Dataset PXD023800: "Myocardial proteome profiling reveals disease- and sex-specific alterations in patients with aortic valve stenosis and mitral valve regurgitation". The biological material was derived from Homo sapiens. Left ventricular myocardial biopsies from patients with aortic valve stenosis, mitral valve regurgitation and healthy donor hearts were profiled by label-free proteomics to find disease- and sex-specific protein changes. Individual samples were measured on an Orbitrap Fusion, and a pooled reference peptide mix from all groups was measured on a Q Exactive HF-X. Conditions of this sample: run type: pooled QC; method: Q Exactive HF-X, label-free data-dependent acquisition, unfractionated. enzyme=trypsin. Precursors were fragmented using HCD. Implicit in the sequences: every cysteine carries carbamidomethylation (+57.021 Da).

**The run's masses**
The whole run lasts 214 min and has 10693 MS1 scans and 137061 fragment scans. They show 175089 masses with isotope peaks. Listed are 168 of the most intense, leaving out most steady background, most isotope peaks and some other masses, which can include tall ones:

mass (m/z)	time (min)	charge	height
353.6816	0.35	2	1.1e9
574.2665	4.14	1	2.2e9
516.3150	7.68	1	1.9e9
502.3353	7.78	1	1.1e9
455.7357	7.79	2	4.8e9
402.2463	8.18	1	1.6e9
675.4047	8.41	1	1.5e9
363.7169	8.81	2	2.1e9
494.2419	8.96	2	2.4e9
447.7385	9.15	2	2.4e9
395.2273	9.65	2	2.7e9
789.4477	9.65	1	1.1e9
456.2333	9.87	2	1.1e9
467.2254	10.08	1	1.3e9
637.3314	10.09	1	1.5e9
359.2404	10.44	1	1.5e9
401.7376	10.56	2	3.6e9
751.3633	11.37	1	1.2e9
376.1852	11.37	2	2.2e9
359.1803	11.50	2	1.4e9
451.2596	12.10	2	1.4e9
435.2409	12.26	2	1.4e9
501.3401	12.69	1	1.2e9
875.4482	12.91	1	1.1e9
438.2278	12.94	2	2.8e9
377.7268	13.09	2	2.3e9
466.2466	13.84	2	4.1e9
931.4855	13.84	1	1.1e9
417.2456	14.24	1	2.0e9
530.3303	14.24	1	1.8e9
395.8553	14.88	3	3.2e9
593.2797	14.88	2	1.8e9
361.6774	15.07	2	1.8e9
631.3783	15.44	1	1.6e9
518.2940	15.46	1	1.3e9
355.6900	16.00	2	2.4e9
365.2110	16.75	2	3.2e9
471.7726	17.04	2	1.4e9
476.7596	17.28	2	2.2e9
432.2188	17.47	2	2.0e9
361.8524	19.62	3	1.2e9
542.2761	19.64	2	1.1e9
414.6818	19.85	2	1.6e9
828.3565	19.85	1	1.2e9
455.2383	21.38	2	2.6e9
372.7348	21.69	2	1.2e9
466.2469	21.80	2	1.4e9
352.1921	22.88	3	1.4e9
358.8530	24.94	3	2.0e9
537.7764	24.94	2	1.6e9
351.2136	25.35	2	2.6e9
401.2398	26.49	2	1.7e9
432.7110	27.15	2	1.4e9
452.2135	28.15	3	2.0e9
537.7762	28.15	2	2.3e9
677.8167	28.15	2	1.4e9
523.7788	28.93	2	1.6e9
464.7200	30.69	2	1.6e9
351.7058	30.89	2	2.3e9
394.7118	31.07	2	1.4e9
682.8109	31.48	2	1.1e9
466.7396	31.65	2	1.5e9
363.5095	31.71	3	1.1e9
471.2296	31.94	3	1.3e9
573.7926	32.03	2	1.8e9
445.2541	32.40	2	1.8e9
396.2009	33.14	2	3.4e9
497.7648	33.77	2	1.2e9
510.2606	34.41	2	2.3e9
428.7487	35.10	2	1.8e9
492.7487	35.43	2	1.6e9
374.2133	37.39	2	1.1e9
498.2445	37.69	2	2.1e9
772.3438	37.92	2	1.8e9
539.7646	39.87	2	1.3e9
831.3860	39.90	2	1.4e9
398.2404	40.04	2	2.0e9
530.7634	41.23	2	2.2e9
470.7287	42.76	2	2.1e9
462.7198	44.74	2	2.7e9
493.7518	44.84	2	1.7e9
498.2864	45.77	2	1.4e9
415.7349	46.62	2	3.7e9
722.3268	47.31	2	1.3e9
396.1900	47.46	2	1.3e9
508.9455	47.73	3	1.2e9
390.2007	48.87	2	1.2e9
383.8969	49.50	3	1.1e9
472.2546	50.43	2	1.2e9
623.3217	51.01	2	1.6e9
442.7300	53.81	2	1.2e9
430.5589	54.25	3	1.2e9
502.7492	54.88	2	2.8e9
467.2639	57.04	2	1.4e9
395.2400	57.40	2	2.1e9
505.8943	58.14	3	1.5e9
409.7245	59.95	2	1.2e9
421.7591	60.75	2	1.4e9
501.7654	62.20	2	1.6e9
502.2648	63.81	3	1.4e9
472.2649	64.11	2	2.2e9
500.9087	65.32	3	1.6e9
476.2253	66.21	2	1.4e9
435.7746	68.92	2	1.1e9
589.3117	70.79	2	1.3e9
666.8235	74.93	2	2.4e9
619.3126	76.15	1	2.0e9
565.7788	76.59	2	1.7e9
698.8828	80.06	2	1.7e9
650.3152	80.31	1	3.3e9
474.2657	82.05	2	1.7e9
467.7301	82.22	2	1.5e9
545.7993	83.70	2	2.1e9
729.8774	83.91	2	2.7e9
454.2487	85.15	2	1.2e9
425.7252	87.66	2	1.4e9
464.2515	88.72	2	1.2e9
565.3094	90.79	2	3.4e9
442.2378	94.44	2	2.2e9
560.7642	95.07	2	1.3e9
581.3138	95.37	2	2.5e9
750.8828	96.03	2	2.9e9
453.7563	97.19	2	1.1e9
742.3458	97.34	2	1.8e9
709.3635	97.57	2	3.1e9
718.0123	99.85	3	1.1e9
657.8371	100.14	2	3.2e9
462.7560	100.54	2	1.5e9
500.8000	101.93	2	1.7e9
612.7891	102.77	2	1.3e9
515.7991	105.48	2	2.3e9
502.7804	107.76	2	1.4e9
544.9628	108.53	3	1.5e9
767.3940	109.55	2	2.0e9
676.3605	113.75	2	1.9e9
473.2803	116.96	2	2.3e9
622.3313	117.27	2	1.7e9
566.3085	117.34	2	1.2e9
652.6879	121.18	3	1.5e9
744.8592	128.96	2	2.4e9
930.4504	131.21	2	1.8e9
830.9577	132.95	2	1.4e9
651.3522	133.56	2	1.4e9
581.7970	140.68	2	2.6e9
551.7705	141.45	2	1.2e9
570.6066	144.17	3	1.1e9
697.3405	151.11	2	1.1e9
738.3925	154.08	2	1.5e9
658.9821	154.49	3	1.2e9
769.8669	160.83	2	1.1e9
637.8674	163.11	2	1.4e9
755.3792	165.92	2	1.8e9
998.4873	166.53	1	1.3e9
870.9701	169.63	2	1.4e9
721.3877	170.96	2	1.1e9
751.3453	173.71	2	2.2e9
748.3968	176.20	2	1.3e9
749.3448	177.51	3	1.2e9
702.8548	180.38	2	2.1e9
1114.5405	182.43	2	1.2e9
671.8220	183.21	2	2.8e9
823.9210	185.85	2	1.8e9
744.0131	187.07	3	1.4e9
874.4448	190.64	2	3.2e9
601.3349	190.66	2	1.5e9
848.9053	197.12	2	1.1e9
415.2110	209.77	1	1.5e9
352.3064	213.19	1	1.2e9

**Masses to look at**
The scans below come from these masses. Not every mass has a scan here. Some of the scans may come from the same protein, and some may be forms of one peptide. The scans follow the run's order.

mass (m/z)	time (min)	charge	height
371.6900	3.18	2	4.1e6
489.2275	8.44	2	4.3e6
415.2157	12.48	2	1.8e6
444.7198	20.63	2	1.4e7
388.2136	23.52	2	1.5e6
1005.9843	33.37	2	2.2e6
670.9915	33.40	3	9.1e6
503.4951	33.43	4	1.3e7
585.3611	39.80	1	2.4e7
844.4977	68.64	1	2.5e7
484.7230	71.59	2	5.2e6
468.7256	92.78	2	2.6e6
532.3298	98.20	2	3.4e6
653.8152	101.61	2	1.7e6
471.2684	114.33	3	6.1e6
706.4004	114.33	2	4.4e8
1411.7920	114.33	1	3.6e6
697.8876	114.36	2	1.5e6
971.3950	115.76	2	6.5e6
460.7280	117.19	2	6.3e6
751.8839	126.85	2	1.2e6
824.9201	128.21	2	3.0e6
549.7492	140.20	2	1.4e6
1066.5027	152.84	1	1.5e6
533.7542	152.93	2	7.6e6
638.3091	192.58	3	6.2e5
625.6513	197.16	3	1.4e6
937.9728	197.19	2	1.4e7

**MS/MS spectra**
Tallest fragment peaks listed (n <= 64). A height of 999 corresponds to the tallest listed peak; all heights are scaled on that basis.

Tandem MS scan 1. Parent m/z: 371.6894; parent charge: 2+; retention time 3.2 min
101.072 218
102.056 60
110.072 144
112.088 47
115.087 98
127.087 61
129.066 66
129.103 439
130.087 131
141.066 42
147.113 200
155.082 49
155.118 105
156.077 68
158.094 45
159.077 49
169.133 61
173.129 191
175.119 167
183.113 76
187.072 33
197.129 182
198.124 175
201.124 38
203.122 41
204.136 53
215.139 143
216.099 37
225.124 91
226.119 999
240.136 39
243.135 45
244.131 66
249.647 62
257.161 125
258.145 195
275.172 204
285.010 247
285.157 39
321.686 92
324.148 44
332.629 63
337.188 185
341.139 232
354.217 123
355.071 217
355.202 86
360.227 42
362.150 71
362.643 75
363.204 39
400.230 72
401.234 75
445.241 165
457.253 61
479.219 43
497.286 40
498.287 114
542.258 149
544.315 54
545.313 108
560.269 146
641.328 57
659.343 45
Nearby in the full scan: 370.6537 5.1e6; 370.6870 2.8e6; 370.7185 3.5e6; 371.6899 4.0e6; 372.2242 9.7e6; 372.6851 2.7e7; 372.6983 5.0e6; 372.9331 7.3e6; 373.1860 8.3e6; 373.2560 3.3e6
Annotation: 129.103 is y1-H2O; 147.113 is y1; 445.241 is y5; 542.258 is y6-H2O; 560.269 is y6; 130.087 is y1-NH3; 155.118 is a2; 183.113 is b2; 641.328 is y7-H2O; 204.136 is y2; 659.343 is y7
Rank 1: T(-h2o)VDGPSGK
Reliability: 30%
Other contenders: TVD(-h2o)GPSGK - 5%; another sequence or form - 65%
Protein: Glyceraldehyde-3-phosphate dehydrogenase (GAPDH, P04406), if the peptide is right

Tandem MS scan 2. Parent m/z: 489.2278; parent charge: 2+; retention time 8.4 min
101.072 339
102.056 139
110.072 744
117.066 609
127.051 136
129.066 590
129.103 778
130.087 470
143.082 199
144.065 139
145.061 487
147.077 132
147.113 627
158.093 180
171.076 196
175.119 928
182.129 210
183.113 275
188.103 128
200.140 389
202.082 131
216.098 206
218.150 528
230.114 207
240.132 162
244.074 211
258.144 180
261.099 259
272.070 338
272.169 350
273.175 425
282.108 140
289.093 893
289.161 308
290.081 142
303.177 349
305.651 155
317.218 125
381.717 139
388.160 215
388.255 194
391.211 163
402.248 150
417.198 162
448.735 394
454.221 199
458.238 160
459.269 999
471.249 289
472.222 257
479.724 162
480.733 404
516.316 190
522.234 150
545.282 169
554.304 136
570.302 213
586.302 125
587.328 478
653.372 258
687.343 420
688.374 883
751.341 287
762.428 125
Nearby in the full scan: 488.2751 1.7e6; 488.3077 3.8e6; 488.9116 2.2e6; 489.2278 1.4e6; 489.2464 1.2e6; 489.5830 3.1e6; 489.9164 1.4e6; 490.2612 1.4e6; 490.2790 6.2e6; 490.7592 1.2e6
Annotation: 459.269 is y4; 175.119 is y1; 688.374 is y6; 587.328 is y5; 303.177 is y2; 101.072 is imm. Q; 272.070 is b2-H2O; 570.302 is y5-NH3; 158.093 is y1-NH3; 402.248 is y3; 290.081 is b2; 102.056 is a1
Rank 1: ECTQGVQR
Reliability: 99%
Protein: EMILIN-2 (EMILIN2, Q9BXX0)

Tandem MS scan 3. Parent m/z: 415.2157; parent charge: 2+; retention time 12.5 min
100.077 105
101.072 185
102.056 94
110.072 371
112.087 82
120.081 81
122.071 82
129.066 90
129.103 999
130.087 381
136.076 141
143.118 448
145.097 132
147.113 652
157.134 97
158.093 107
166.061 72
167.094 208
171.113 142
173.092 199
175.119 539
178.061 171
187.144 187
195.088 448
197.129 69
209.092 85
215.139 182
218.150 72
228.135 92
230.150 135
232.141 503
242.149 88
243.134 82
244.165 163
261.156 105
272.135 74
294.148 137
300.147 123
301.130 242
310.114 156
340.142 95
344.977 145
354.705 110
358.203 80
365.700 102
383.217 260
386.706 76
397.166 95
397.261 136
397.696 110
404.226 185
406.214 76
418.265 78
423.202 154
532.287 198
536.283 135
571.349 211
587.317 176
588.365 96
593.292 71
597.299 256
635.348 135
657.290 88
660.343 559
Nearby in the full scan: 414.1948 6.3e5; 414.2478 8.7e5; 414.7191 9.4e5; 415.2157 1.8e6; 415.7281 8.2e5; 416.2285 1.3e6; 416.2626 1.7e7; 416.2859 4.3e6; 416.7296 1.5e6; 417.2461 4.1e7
Annotation: 129.103 is y1-H2O; 147.113 is y1; 195.088 is b2; 130.087 is y1-NH3; 110.072 is imm. H; 383.217 is p-CH4SO++; 571.349 is y5-CH4SO; 167.094 is a2; 310.114 is b3; 423.202 is b4; 294.148 is y2; 635.348 is y5; 536.283 is b5; 230.150 is y2-CH4SO; 354.705 is y6-CH4SO++; 386.706 is y6++; 406.214 is p-H2O++
Rank 1: GHDLIM(ox)K
Reliability: 99%
Protein: DnaJ homolog subfamily A member 4 (DNAJA4, Q8WW22)

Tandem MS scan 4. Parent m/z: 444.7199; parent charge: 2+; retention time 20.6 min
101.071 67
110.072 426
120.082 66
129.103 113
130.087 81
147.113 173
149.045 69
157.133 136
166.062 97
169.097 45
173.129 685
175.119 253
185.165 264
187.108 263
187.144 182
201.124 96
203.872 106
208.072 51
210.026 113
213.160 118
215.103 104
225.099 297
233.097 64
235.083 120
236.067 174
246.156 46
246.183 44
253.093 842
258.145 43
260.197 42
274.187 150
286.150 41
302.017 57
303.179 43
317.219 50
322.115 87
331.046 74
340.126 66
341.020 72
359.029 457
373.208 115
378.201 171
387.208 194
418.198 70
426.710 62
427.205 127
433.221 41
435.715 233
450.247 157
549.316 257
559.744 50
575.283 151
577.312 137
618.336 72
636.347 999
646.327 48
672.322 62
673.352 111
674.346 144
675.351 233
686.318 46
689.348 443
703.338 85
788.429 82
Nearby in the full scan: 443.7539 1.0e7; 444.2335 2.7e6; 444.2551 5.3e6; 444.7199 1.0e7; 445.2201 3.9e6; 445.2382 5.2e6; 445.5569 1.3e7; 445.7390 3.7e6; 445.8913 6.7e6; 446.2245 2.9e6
Annotation: 636.347 is y5; 253.093 is b2; 110.072 is imm. H; 225.099 is a2; 187.108 is internal-SV; 549.316 is y4; 175.119 is y1; 435.715 is p-H2O++; 387.208 is y6++; 378.201 is y6-H2O++; 450.247 is y3; 235.083 is b2-H2O; 322.115 is b3-H2O; 618.336 is y5-H2O; 101.071 is imm. Q; 120.082 is imm. F; 340.126 is b3; 169.097 is internal-SV-H2O; 303.179 is y2; 286.150 is y2-NH3; 433.221 is y3-NH3
Rank 1: DHSVFQR
Reliability: 99%
Protein: DnaJ homolog subfamily A member 4 (DNAJA4, Q8WW22)

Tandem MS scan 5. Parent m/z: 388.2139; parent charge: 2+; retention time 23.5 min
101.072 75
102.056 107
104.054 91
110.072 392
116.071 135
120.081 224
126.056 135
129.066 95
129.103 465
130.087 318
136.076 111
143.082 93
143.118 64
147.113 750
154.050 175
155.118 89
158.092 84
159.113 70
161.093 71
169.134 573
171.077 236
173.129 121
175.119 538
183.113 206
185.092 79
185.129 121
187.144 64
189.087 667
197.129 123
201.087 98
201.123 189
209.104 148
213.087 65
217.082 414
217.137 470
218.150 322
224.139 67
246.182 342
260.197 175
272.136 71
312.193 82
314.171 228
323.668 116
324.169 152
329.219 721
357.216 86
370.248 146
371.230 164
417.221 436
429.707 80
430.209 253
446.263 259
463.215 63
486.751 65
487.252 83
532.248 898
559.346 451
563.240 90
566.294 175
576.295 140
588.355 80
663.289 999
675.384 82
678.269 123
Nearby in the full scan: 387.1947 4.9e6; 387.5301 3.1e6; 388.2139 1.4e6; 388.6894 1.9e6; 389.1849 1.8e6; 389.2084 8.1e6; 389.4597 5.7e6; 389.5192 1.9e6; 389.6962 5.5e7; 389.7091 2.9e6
Annotation: 147.113 is y1; 189.087 is a2; 129.103 is y1-H2O; 559.346 is y5; 217.082 is b2; 246.182 is y2; 130.087 is y1-NH3; 446.263 is y4; 314.171 is internal-ELA; 102.056 is imm. E; 357.216 is y3-H2O
Rank 1: SELAEVK
Reliability: 90%
Protein: EMILIN-2 (EMILIN2, Q9BXX0)

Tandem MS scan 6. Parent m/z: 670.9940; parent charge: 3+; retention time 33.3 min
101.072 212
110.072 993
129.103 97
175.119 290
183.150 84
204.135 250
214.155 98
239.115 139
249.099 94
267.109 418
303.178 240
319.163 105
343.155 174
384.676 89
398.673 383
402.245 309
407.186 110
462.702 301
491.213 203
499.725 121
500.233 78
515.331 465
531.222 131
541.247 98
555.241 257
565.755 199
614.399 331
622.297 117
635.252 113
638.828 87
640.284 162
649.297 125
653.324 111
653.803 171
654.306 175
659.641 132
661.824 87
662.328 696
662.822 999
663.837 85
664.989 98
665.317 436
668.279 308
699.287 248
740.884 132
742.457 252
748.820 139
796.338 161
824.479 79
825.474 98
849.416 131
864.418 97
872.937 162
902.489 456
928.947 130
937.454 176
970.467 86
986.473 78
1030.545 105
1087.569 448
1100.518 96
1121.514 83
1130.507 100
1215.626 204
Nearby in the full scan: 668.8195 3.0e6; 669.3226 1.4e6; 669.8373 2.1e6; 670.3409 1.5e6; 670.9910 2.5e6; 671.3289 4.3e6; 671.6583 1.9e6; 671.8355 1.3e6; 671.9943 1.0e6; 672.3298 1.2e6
Annotation: 110.072 is imm. H; 515.331 is y4; 902.489 is y7; 1087.569 is y9; 665.317 is p-NH3+++; 267.109 is b2; 398.673 is b6++; 614.399 is y5; 402.245 is y3; 668.279 is b5; 462.702 is b7++; 175.119 is y1; 555.241 is b9++; 742.457 is y6; 699.287 is b11++; 303.178 is y2; 101.072 is imm. Q; 1215.626 is y10; 491.213 is b8++; 937.454 is y15++; 872.937 is y14++; 640.284 is a5; 796.338 is b6; 748.820 is b12++; 239.115 is a2; 740.884 is y12++; 531.222 is b4; 928.947 is y15-NH3++; 635.252 is b10++; 1030.545 is y8; 664.989 is p-H2O+++; 864.418 is y14-NH3++; 249.099 is b2-H2O; 663.837 is y11-NH3++
Rank 1: HETYHQQGQCQVLVQR
Reliability: 99%
Protein: Telethonin (TCAP, O15273)

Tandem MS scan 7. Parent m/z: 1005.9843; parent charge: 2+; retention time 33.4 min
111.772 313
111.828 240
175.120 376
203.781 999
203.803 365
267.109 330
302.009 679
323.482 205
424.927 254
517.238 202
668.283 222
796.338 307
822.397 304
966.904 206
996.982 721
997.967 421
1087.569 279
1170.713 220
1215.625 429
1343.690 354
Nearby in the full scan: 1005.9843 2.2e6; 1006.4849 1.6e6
The same neutral mass as scan 6, at another charge and at about the same time. Recurring here: that scan's b2, b5, b6, y1, y9 and y10.
Annotation: 996.982 is p-H2O++; 1215.625 is y10; 175.120 is y1; 1343.690 is y11; 267.109 is b2; 796.338 is b6; 822.397 is y13++; 1087.569 is y9; 668.283 is b5
Rank 1: HETYHQQGQCQVLVQR
Reliability: 90%
Protein: Telethonin (TCAP, O15273)

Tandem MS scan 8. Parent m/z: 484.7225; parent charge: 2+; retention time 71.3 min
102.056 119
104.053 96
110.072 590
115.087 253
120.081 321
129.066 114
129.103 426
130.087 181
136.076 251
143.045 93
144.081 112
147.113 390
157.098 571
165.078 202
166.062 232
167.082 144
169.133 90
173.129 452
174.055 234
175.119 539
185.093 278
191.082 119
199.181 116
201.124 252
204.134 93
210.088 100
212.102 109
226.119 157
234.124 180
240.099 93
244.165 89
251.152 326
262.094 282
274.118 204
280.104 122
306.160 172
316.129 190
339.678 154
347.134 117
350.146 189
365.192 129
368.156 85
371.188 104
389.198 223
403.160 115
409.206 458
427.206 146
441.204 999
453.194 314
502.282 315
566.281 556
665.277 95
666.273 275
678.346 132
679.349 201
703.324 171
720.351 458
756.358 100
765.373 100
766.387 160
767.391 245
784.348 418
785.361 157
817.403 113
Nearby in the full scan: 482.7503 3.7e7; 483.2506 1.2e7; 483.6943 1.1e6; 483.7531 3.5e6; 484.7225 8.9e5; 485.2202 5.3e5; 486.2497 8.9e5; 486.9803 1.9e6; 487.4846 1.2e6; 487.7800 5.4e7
Annotation: 441.204 is y6++; 157.098 is a2; 566.281 is y4; 175.119 is y1; 720.351 is y5-CH4SO; 409.206 is y6-CH4SO++; 784.348 is y5; 502.282 is y4-CH4SO; 453.194 is y3; 185.093 is b2; 389.198 is y3-CH4SO; 306.160 is y2; 167.082 is b2-H2O; 403.160 is b3; 817.403 is y6-CH4SO; 104.053 is imm. M
Rank 1: SPW(diox)LM(ox)MR
Reliability: 80%
Other contenders: SPW(diox)LMM(ox)R - 10%
Protein: Telethonin (TCAP, O15273)

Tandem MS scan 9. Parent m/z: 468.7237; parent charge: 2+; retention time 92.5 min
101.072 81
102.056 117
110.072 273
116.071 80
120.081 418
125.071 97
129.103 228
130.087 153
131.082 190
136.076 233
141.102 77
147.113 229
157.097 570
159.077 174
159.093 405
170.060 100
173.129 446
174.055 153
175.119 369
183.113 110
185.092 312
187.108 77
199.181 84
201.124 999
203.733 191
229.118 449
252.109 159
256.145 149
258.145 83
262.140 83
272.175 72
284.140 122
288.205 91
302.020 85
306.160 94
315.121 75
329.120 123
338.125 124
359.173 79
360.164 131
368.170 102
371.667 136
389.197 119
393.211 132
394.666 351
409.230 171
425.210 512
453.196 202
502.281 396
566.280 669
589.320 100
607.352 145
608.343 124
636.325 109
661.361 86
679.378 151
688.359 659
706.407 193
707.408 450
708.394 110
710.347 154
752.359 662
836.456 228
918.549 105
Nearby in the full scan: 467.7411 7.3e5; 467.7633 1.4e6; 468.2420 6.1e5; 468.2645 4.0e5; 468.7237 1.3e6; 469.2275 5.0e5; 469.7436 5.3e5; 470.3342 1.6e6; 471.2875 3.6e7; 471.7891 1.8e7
Annotation: 566.280 is y4; 752.359 is y5; 688.359 is y5-CH4SO; 157.097 is a2; 425.210 is y6++; 159.093 is imm. W; 502.281 is y4-CH4SO; 175.119 is y1; 185.092 is b2; 453.196 is y3; 393.211 is y6-CH4SO++; 389.197 is y3-CH4SO; 368.170 is y5-NH3++; 306.160 is y2
Rank 1: SPWLM(ox)MR
Reliability: 90%
Other contenders: SPWLMM(ox)R - 10%
Protein: Telethonin (TCAP, O15273)

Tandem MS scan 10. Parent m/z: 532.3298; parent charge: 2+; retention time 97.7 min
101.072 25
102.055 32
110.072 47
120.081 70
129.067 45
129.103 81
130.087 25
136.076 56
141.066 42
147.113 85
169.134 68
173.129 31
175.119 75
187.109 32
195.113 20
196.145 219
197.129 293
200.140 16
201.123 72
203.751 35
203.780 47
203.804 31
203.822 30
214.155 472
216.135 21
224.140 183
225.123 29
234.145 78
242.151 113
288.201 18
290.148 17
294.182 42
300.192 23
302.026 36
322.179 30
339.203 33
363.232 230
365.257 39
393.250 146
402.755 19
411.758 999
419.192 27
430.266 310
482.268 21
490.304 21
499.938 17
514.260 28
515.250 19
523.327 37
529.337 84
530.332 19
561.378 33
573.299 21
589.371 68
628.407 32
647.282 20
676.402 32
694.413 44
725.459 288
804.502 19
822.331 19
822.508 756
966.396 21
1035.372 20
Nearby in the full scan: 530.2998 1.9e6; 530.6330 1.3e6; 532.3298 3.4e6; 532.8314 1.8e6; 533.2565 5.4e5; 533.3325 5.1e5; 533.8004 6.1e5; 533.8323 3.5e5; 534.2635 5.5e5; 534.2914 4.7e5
Annotation: 411.758 is y8++; 822.508 is y8; 214.155 is a2; 430.266 is y4; 197.129 is internal-PV; 725.459 is y7; 363.232 is y7++; 224.140 is b2-H2O; 393.250 is internal-PPVV; 242.151 is b2; 147.113 is y1; 529.337 is y5; 129.103 is y1-H2O; 234.145 is y2; 589.371 is internal-PPVVPV; 169.134 is internal-PV-CO; 294.182 is internal-PPV; 523.327 is p-H2O++; 339.203 is b3; 628.407 is y6; 187.109 is internal-VS; 322.179 is b3-NH3; 225.123 is b2-NH3; 101.072 is a1; 130.087 is y1-NH3; 490.304 is internal-PPVVP; 216.135 is y2-H2O; 195.113 is internal-PP; 402.755 is y8-H2O++; 804.502 is y8-H2O
Rank 1: QLPPVVPVSK
Reliability: 99%
Protein: Telethonin (TCAP, O15273)

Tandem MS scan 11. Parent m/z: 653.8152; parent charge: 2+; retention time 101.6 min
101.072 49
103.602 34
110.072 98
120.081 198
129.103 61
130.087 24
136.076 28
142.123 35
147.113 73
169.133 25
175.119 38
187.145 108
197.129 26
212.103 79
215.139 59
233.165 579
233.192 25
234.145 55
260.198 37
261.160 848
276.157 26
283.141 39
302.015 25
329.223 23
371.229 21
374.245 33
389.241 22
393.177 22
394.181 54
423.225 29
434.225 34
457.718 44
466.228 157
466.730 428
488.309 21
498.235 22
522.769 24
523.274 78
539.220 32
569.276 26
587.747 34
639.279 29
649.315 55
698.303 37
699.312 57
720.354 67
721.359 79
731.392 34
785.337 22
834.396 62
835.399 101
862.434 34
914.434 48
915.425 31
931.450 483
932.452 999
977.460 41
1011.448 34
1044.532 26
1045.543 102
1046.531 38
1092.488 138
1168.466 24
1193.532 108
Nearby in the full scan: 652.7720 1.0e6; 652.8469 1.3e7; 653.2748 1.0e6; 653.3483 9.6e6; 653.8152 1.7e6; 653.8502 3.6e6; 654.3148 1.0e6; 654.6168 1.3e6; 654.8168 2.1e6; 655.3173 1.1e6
Annotation: 1092.488 is y9; 1193.532 is y10; 187.145 is a2; 147.113 is y1; 129.103 is y1-H2O; 215.139 is b2; 101.072 is imm. Q; 977.460 is y8; 260.198 is y2; 731.392 is y6; 862.434 is y7; 197.129 is b2-H2O; 130.087 is y1-NH3; 389.241 is y3; 488.309 is y4; 371.229 is y3-H2O
Rank 1: ITDDMDQVELK
Reliability: 90%
Protein: DnaJ homolog subfamily A member 4 (DNAJA4, Q8WW22)
Looks chimeric with: FLIPNASQAESK, charge 2, m/z 652.85; its peaks: 234.145 is y2; 261.160 is b2; 374.245 is b3; 434.225 is y4; 649.315 is y6; 720.354 is y7; 834.396 is y8; 931.450 is y9; 1044.532 is y10

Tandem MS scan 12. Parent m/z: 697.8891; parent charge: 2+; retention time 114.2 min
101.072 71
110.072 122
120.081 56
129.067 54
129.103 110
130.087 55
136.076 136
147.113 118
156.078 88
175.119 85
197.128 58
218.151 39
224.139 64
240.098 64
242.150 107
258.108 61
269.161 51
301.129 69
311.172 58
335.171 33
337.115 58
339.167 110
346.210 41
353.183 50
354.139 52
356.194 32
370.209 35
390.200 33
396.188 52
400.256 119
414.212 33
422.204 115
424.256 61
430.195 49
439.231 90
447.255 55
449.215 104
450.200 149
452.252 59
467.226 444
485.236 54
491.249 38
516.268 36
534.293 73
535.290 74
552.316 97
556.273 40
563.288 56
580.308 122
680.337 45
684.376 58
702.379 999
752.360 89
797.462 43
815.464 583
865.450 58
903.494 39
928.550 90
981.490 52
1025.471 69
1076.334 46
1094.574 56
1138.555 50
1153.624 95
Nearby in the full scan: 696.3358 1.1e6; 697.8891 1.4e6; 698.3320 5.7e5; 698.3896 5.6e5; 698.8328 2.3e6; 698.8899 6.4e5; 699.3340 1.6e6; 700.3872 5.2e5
Annotation: 702.379 is y8; 815.464 is y9; 467.226 is b5; 450.200 is b5-NH3; 580.308 is b6; 147.113 is y1; 339.167 is internal-LQN(-nh3); 129.103 is y1-H2O; 242.150 is b3; 449.215 is b5-H2O; 552.316 is a6; 1153.624 is y12; 439.231 is a5; 928.550 is y10; 534.293 is y6; 101.072 is a2; 224.139 is b3-H2O; 452.252 is internal-LQN(-nh3)I; 684.376 is y8-H2O; 563.288 is b6-NH3; 447.255 is y5; 130.087 is y1-NH3; 129.067 is b2; 485.236 is internal-PASTGA; 353.183 is b4-NH3; 346.210 is y4; 218.151 is y2; 370.209 is b4
Rank 1: GALQN(-nh3)IIPASTGAAK
Reliability: 40%
Other contenders: GALQ(-nh3)NIIPASTGAAK - 35%; another sequence or form - 25%
Protein: Glyceraldehyde-3-phosphate dehydrogenase (GAPDH, P04406), if the peptide is right

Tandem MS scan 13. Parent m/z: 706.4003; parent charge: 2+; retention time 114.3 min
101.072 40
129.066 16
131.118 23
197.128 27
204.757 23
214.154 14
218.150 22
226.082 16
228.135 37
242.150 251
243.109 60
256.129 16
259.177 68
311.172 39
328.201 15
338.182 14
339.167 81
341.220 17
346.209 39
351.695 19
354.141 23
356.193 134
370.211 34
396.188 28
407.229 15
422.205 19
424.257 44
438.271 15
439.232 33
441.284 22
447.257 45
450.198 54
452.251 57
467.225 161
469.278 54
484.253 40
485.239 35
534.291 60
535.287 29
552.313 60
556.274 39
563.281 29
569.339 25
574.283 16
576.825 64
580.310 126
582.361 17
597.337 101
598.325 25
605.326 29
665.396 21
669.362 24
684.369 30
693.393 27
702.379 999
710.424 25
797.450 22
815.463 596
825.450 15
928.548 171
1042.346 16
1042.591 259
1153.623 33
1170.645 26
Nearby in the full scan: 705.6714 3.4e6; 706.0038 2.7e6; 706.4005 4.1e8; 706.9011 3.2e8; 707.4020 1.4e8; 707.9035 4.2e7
Annotation: 702.379 is y8; 815.463 is y9; 1042.591 is y11; 242.150 is b3; 928.548 is y10; 467.225 is b5-NH3; 356.193 is internal-LQN; 580.310 is b6-NH3; 597.337 is b6; 576.825 is y12-H2O++; 243.109 is internal-QN; 534.291 is y6; 469.278 is internal-LQNI; 447.257 is y5; 484.253 is b5; 101.072 is a2; 346.209 is y4; 228.135 is internal-NI; 485.239 is internal-PASTGA; 370.211 is b4; 1153.623 is y12-NH3; 684.369 is y8-H2O; 605.326 is y7; 693.393 is b7-NH3; 1170.645 is y12; 710.424 is b7; 569.339 is a6; 218.150 is y2; 797.450 is y9-H2O; 351.695 is y8++; 341.220 is internal-NII; 129.066 is b2; 256.129 is internal-PAS; 328.201 is y4-H2O; 438.271 is internal-NIIP; 214.154 is a3
Rank 1: GALQNIIPASTGAAK
Reliability: 99%
Protein: Glyceraldehyde-3-phosphate dehydrogenase (GAPDH, P04406)

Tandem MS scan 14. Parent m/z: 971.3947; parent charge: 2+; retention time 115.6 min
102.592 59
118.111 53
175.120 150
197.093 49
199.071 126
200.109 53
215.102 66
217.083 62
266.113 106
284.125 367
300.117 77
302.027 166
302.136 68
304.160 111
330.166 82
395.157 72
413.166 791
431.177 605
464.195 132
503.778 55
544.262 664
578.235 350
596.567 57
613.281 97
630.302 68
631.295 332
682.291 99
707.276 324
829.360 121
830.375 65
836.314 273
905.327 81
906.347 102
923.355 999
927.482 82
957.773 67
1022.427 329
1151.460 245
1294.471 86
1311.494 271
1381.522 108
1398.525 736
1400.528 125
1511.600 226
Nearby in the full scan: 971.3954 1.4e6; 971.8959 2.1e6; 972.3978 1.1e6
Annotation: 923.355 is y7; 413.166 is b4-H2O; 1398.525 is y11; 544.262 is b5; 431.177 is b4; 284.125 is b3-H2O; 578.235 is y4; 631.295 is b6; 1022.427 is y8; 707.276 is y5; 836.314 is y6; 1311.494 is y10; 1151.460 is y9; 1511.600 is y12; 175.120 is y1; 464.195 is y3; 199.071 is internal-SE-H2O; 304.160 is y2; 1381.522 is y11-NH3; 906.347 is y15-NH3++; 613.281 is b6-H2O; 1294.471 is y10-NH3; 330.166 is internal-SEL; 905.327 is y7-H2O; 302.136 is b3; 215.102 is b2; 217.083 is internal-SE; 197.093 is b2-H2O
Rank 1: (ac)-ATSELSCEVSEENCER
Reliability: 99%
Protein: Telethonin (TCAP, O15273)

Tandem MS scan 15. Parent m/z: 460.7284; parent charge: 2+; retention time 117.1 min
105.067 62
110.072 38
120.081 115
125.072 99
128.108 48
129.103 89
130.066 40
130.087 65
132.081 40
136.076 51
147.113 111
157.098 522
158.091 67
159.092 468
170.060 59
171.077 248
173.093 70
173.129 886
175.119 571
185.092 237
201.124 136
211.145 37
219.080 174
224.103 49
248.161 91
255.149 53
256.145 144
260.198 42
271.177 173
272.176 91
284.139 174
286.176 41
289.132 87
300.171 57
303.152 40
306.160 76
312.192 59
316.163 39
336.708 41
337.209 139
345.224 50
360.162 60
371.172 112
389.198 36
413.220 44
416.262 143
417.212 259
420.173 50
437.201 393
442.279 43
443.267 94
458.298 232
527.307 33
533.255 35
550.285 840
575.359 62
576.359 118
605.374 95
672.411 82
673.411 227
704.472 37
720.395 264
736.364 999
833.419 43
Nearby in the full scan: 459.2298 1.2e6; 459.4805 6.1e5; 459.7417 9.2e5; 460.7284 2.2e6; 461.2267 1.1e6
Relative to scan 9, the neutral mass is about 15.99 Da lighter. Recurring here: scan 9's b2, y1 and y2. Shifted by that mass, divided by the ion's charge: that scan's y3 to 437.201, y4 to 550.285, y5 to 736.364, y6++ to 417.212.
Annotation: 736.364 is y5; 550.285 is y4; 175.119 is y1; 157.098 is a2; 159.092 is imm. W; 437.201 is y3; 417.212 is y6++; 185.092 is b2; 284.139 is internal-PW; 256.145 is internal-PW-CO; 371.172 is b3; 272.176 is internal-WL-CO; 289.132 is y2-NH3; 306.160 is y2; 158.091 is y1-NH3; 300.171 is internal-WL; 420.173 is y3-NH3; 833.419 is y6; 533.255 is y4-NH3
Rank 1: SPWLMMR
Reliability: 99%
Protein: Telethonin (TCAP, O15273)

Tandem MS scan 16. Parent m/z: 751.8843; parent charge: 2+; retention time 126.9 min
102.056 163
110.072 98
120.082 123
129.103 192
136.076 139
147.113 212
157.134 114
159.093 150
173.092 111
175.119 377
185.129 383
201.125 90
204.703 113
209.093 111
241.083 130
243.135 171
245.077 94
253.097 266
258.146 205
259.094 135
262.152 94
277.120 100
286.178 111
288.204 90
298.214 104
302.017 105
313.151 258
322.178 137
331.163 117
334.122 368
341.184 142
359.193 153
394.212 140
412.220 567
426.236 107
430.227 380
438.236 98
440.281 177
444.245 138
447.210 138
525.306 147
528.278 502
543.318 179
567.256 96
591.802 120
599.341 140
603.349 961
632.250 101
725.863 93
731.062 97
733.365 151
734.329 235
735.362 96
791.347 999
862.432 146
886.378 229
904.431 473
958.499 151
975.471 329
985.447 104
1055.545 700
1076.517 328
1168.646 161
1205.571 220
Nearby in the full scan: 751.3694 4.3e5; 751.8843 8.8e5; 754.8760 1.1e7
Annotation: 791.347 is y7; 904.431 is y8; 185.129 is b2; 175.119 is y1; 975.471 is y9; 1076.517 is y10; 734.329 is y6; 1205.571 is y11; 102.056 is imm. E; 599.341 is b6; 157.134 is a2; 286.178 is internal-TAL; 298.214 is b3
Rank 1: LALETALGGQCVDR
Reliability: 99%
Protein: Telethonin (TCAP, O15273)

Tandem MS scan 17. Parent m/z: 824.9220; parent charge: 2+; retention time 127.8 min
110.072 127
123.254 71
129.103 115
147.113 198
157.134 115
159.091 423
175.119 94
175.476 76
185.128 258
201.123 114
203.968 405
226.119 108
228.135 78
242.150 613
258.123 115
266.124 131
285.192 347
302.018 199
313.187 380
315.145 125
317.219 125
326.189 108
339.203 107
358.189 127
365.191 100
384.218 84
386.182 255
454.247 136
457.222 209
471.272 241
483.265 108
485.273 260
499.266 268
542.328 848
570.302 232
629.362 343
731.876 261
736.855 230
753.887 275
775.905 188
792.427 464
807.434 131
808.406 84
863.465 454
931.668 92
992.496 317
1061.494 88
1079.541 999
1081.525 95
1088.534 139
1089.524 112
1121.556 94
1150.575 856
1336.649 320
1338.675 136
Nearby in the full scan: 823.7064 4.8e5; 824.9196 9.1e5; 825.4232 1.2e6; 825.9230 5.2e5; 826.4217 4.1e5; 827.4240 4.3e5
Annotation: 1079.541 is y10; 1150.575 is y11; 542.328 is y5; 242.150 is b3; 792.427 is y7; 863.465 is y8; 159.091 is imm. W; 313.187 is b4; 285.192 is a4; 629.362 is y6; 1336.649 is y12; 992.496 is y9; 499.266 is b5; 185.128 is b2; 386.182 is internal-AGAW; 471.272 is a5; 570.302 is b6; 147.113 is y1; 317.219 is y3; 315.145 is internal-GAW; 258.123 is internal-AW; 157.134 is a2; 129.103 is y1-H2O; 226.119 is internal-PQ
Rank 1: LAGAWASEAYSPQGLK
Reliability: 99%
Protein: Cytochrome c oxidase subunit 7A2-like, mitochondrial (COX7A2L, O14548)

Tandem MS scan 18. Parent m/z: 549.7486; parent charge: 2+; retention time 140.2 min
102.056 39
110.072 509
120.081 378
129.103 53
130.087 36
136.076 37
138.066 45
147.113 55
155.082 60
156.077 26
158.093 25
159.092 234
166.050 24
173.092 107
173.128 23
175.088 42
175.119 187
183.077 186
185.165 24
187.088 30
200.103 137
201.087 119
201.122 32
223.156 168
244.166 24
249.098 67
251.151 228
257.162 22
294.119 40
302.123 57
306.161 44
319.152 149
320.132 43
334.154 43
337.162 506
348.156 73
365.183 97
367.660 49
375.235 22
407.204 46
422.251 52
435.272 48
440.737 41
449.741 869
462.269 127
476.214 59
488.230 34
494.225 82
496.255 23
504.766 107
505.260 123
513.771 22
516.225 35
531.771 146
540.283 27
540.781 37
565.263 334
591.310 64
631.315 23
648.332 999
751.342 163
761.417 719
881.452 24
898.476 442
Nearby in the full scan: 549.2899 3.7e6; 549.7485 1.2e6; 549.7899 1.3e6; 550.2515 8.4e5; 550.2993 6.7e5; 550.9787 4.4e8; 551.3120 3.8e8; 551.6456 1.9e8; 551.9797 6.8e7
Annotation: 120.081 is imm. F; 565.263 is y4; 159.092 is imm. W; 183.077 is b2-H2O; 751.342 is y5; 201.087 is b2; 173.092 is a2; 365.183 is y2; 494.225 is y3; 348.156 is b3; 476.214 is y3-H2O; 147.113 is y1; 129.103 is y1-H2O; 367.660 is y5-NH3++; 102.056 is a1; 130.087 is y1-NH3; 516.225 is b4-H2O
Rank 1: EAFWAEW(diox)K
Reliability: 90%
Protein: Telethonin (TCAP, O15273)

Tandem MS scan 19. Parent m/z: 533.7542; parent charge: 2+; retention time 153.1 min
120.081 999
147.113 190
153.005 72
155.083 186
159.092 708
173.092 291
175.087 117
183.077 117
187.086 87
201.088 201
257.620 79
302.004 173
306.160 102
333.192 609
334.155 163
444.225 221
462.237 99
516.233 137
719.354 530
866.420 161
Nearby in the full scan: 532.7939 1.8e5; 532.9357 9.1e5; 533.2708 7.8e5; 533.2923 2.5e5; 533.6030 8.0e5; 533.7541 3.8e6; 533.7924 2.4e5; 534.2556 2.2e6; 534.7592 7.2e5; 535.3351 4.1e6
Against scan 18, the neutral mass is about 31.99 Da lighter. The peaks in common include scan 18's b2 and y1. Shifted by that mass: that scan's y2 to 333.192, y3 to 462.237, y5 to 719.354.
Annotation: 120.081 is imm. F; 159.092 is imm. W; 333.192 is y2; 719.354 is y5; 173.092 is a2; 444.225 is y3-H2O; 201.088 is b2; 147.113 is y1; 334.155 is internal-FW; 866.420 is y6; 183.077 is b2-H2O; 306.160 is internal-FW-CO; 462.237 is y3
Rank 1: EAFWAEWK
Reliability: 99%
Protein: Telethonin (TCAP, O15273)

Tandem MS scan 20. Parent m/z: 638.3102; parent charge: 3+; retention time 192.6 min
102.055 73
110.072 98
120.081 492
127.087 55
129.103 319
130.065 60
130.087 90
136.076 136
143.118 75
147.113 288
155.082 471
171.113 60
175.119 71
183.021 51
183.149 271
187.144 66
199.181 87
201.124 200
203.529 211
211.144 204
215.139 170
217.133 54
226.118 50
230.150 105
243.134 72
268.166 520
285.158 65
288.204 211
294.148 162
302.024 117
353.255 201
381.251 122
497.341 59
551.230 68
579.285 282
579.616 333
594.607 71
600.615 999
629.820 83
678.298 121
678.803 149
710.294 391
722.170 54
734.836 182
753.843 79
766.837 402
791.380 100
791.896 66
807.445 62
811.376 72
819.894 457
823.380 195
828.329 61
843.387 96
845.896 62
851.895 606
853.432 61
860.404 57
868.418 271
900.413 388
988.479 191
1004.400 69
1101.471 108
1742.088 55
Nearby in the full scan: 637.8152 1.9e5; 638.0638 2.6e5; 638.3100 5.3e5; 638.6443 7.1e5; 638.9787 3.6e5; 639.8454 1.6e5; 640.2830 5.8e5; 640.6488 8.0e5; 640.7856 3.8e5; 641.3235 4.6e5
Annotation: 600.615 is y16+++; 851.895 is y15++; 268.166 is b3; 120.081 is imm. F; 819.894 is y15-CH4SO++; 766.837 is y13++; 710.294 is y12++; 900.413 is y16++; 129.103 is y1-H2O; 147.113 is y1; 183.149 is a2; 868.418 is y16-CH4SO++; 211.144 is b2; 353.255 is a4; 823.380 is y14++; 734.836 is y13-CH4SO++; 294.148 is y2; 678.803 is y12-CH4SO++ isotope; 381.251 is b4; 678.298 is y12-CH4SO++; 230.150 is y2-CH4SO; 791.380 is y14-CH4SO++; 130.087 is y1-NH3; 102.055 is imm. E; 1004.400 is y8; 551.230 is y9++; 285.158 is internal-LGN
Rank 1: LPGLLGNFPGPFEEEM(ox)K with a sodium ion in place of a proton (+21.982 Da) (unlocalised)
Reliability: 90%
Protein: Acid ceramidase (ASAH1, Q13510)

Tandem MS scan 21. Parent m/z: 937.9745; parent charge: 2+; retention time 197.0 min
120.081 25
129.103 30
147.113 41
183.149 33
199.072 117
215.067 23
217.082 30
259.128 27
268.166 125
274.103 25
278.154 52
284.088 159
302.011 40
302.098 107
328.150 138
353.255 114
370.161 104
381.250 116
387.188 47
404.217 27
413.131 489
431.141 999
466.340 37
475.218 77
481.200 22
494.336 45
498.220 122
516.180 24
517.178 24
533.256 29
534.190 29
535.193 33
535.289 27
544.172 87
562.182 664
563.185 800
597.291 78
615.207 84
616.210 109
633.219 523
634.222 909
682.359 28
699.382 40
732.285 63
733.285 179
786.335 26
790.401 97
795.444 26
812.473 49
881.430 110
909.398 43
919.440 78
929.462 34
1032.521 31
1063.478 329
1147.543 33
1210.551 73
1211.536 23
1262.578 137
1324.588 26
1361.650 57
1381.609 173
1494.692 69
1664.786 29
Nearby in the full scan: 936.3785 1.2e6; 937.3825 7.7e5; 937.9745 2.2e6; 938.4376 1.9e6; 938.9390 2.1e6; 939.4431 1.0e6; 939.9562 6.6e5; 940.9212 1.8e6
Compared with scan 20, the neutral mass is about 37.97 Da lighter. Recurring here: that scan's b3, b4 and y1. Shifted by that mass, divided by the ion's charge: that scan's y16++ to 881.430.
Annotation: 1063.478 is y9; 1381.609 is y12; 268.166 is b3; 381.250 is b4; 353.255 is a4; 881.430 is y16++; 1210.551 is y10; 1494.692 is y13; 278.154 is y2; 812.473 is b8; 494.336 is b5; 909.398 is y7; 147.113 is y1; 466.340 is a5; 929.462 is p-NH3++; 183.149 is a2; 129.103 is y1-H2O; 1664.786 is y15; 795.444 is b8-NH3; 1324.588 is y11; 120.081 is imm. F
Rank 1: LPGLLGNFPGPFEEEMK
Reliability: 99%
Protein: Acid ceramidase (ASAH1, Q13510)

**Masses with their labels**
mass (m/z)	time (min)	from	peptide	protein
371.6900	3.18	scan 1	T(-h2o)VDGPSGK (only a guess)	GAPDH, if the peptide is right
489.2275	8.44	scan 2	ECTQGVQR	EMILIN2
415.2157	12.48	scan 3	GHDLIM(ox)K	DNAJA4
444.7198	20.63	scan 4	DHSVFQR	DNAJA4
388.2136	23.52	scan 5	SELAEVK	EMILIN2
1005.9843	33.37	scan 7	HETYHQQGQCQVLVQR	TCAP
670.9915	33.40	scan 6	HETYHQQGQCQVLVQR	TCAP
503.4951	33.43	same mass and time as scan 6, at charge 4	HETYHQQGQCQVLVQR	TCAP
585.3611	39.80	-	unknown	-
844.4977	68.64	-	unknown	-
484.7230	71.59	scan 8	SPW(diox)LM(ox)MR (site uncertain)	TCAP
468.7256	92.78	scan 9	SPWLM(ox)MR (site uncertain)	TCAP
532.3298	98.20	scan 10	QLPPVVPVSK	TCAP
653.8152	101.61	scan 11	ITDDMDQVELK	DNAJA4
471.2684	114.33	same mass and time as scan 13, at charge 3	GALQNIIPASTGAAK	GAPDH
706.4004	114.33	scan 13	GALQNIIPASTGAAK	GAPDH
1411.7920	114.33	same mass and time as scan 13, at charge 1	GALQNIIPASTGAAK	GAPDH
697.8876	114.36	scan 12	GALQN(-nh3)IIPASTGAAK (only a guess)	GAPDH, if the peptide is right
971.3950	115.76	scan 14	(ac)-ATSELSCEVSEENCER	TCAP
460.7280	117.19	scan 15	SPWLMMR	TCAP
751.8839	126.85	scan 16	LALETALGGQCVDR	TCAP
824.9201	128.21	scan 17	LAGAWASEAYSPQGLK	COX7A2L
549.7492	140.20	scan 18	EAFWAEW(diox)K	TCAP
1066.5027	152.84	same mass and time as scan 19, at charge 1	EAFWAEWK	TCAP
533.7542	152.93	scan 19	EAFWAEWK	TCAP
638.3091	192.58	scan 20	LPGLLGNFPGPFEEEM(ox)K with a sodium ion in place of a proton (+21.982 Da); the site is not settled	ASAH1
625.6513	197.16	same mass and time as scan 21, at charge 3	LPGLLGNFPGPFEEEMK	ASAH1
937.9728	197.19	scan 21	LPGLLGNFPGPFEEEMK	ASAH1

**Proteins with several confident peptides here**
- Scans 2 and 5: 2 peptides of EMILIN-2 (EMILIN2, Q9BXX0). These scans cover residues 264-270 and 690-697 of its 1053 residues.
- Scans 3, 4 and 11: 3 peptides of DnaJ homolog subfamily A member 4 (DNAJA4, Q8WW22). These scans cover residues 248-254, 256-262 and 355-365 of its 397 residues.
- Scans 6, 7, 8, 9, 10, 14, 15, 16, 18 and 19: 6 peptides of Telethonin (TCAP, O15273). These scans cover residues 2-17, 19-26, 48-70, 117-130 and 139-148 of its 167 residues.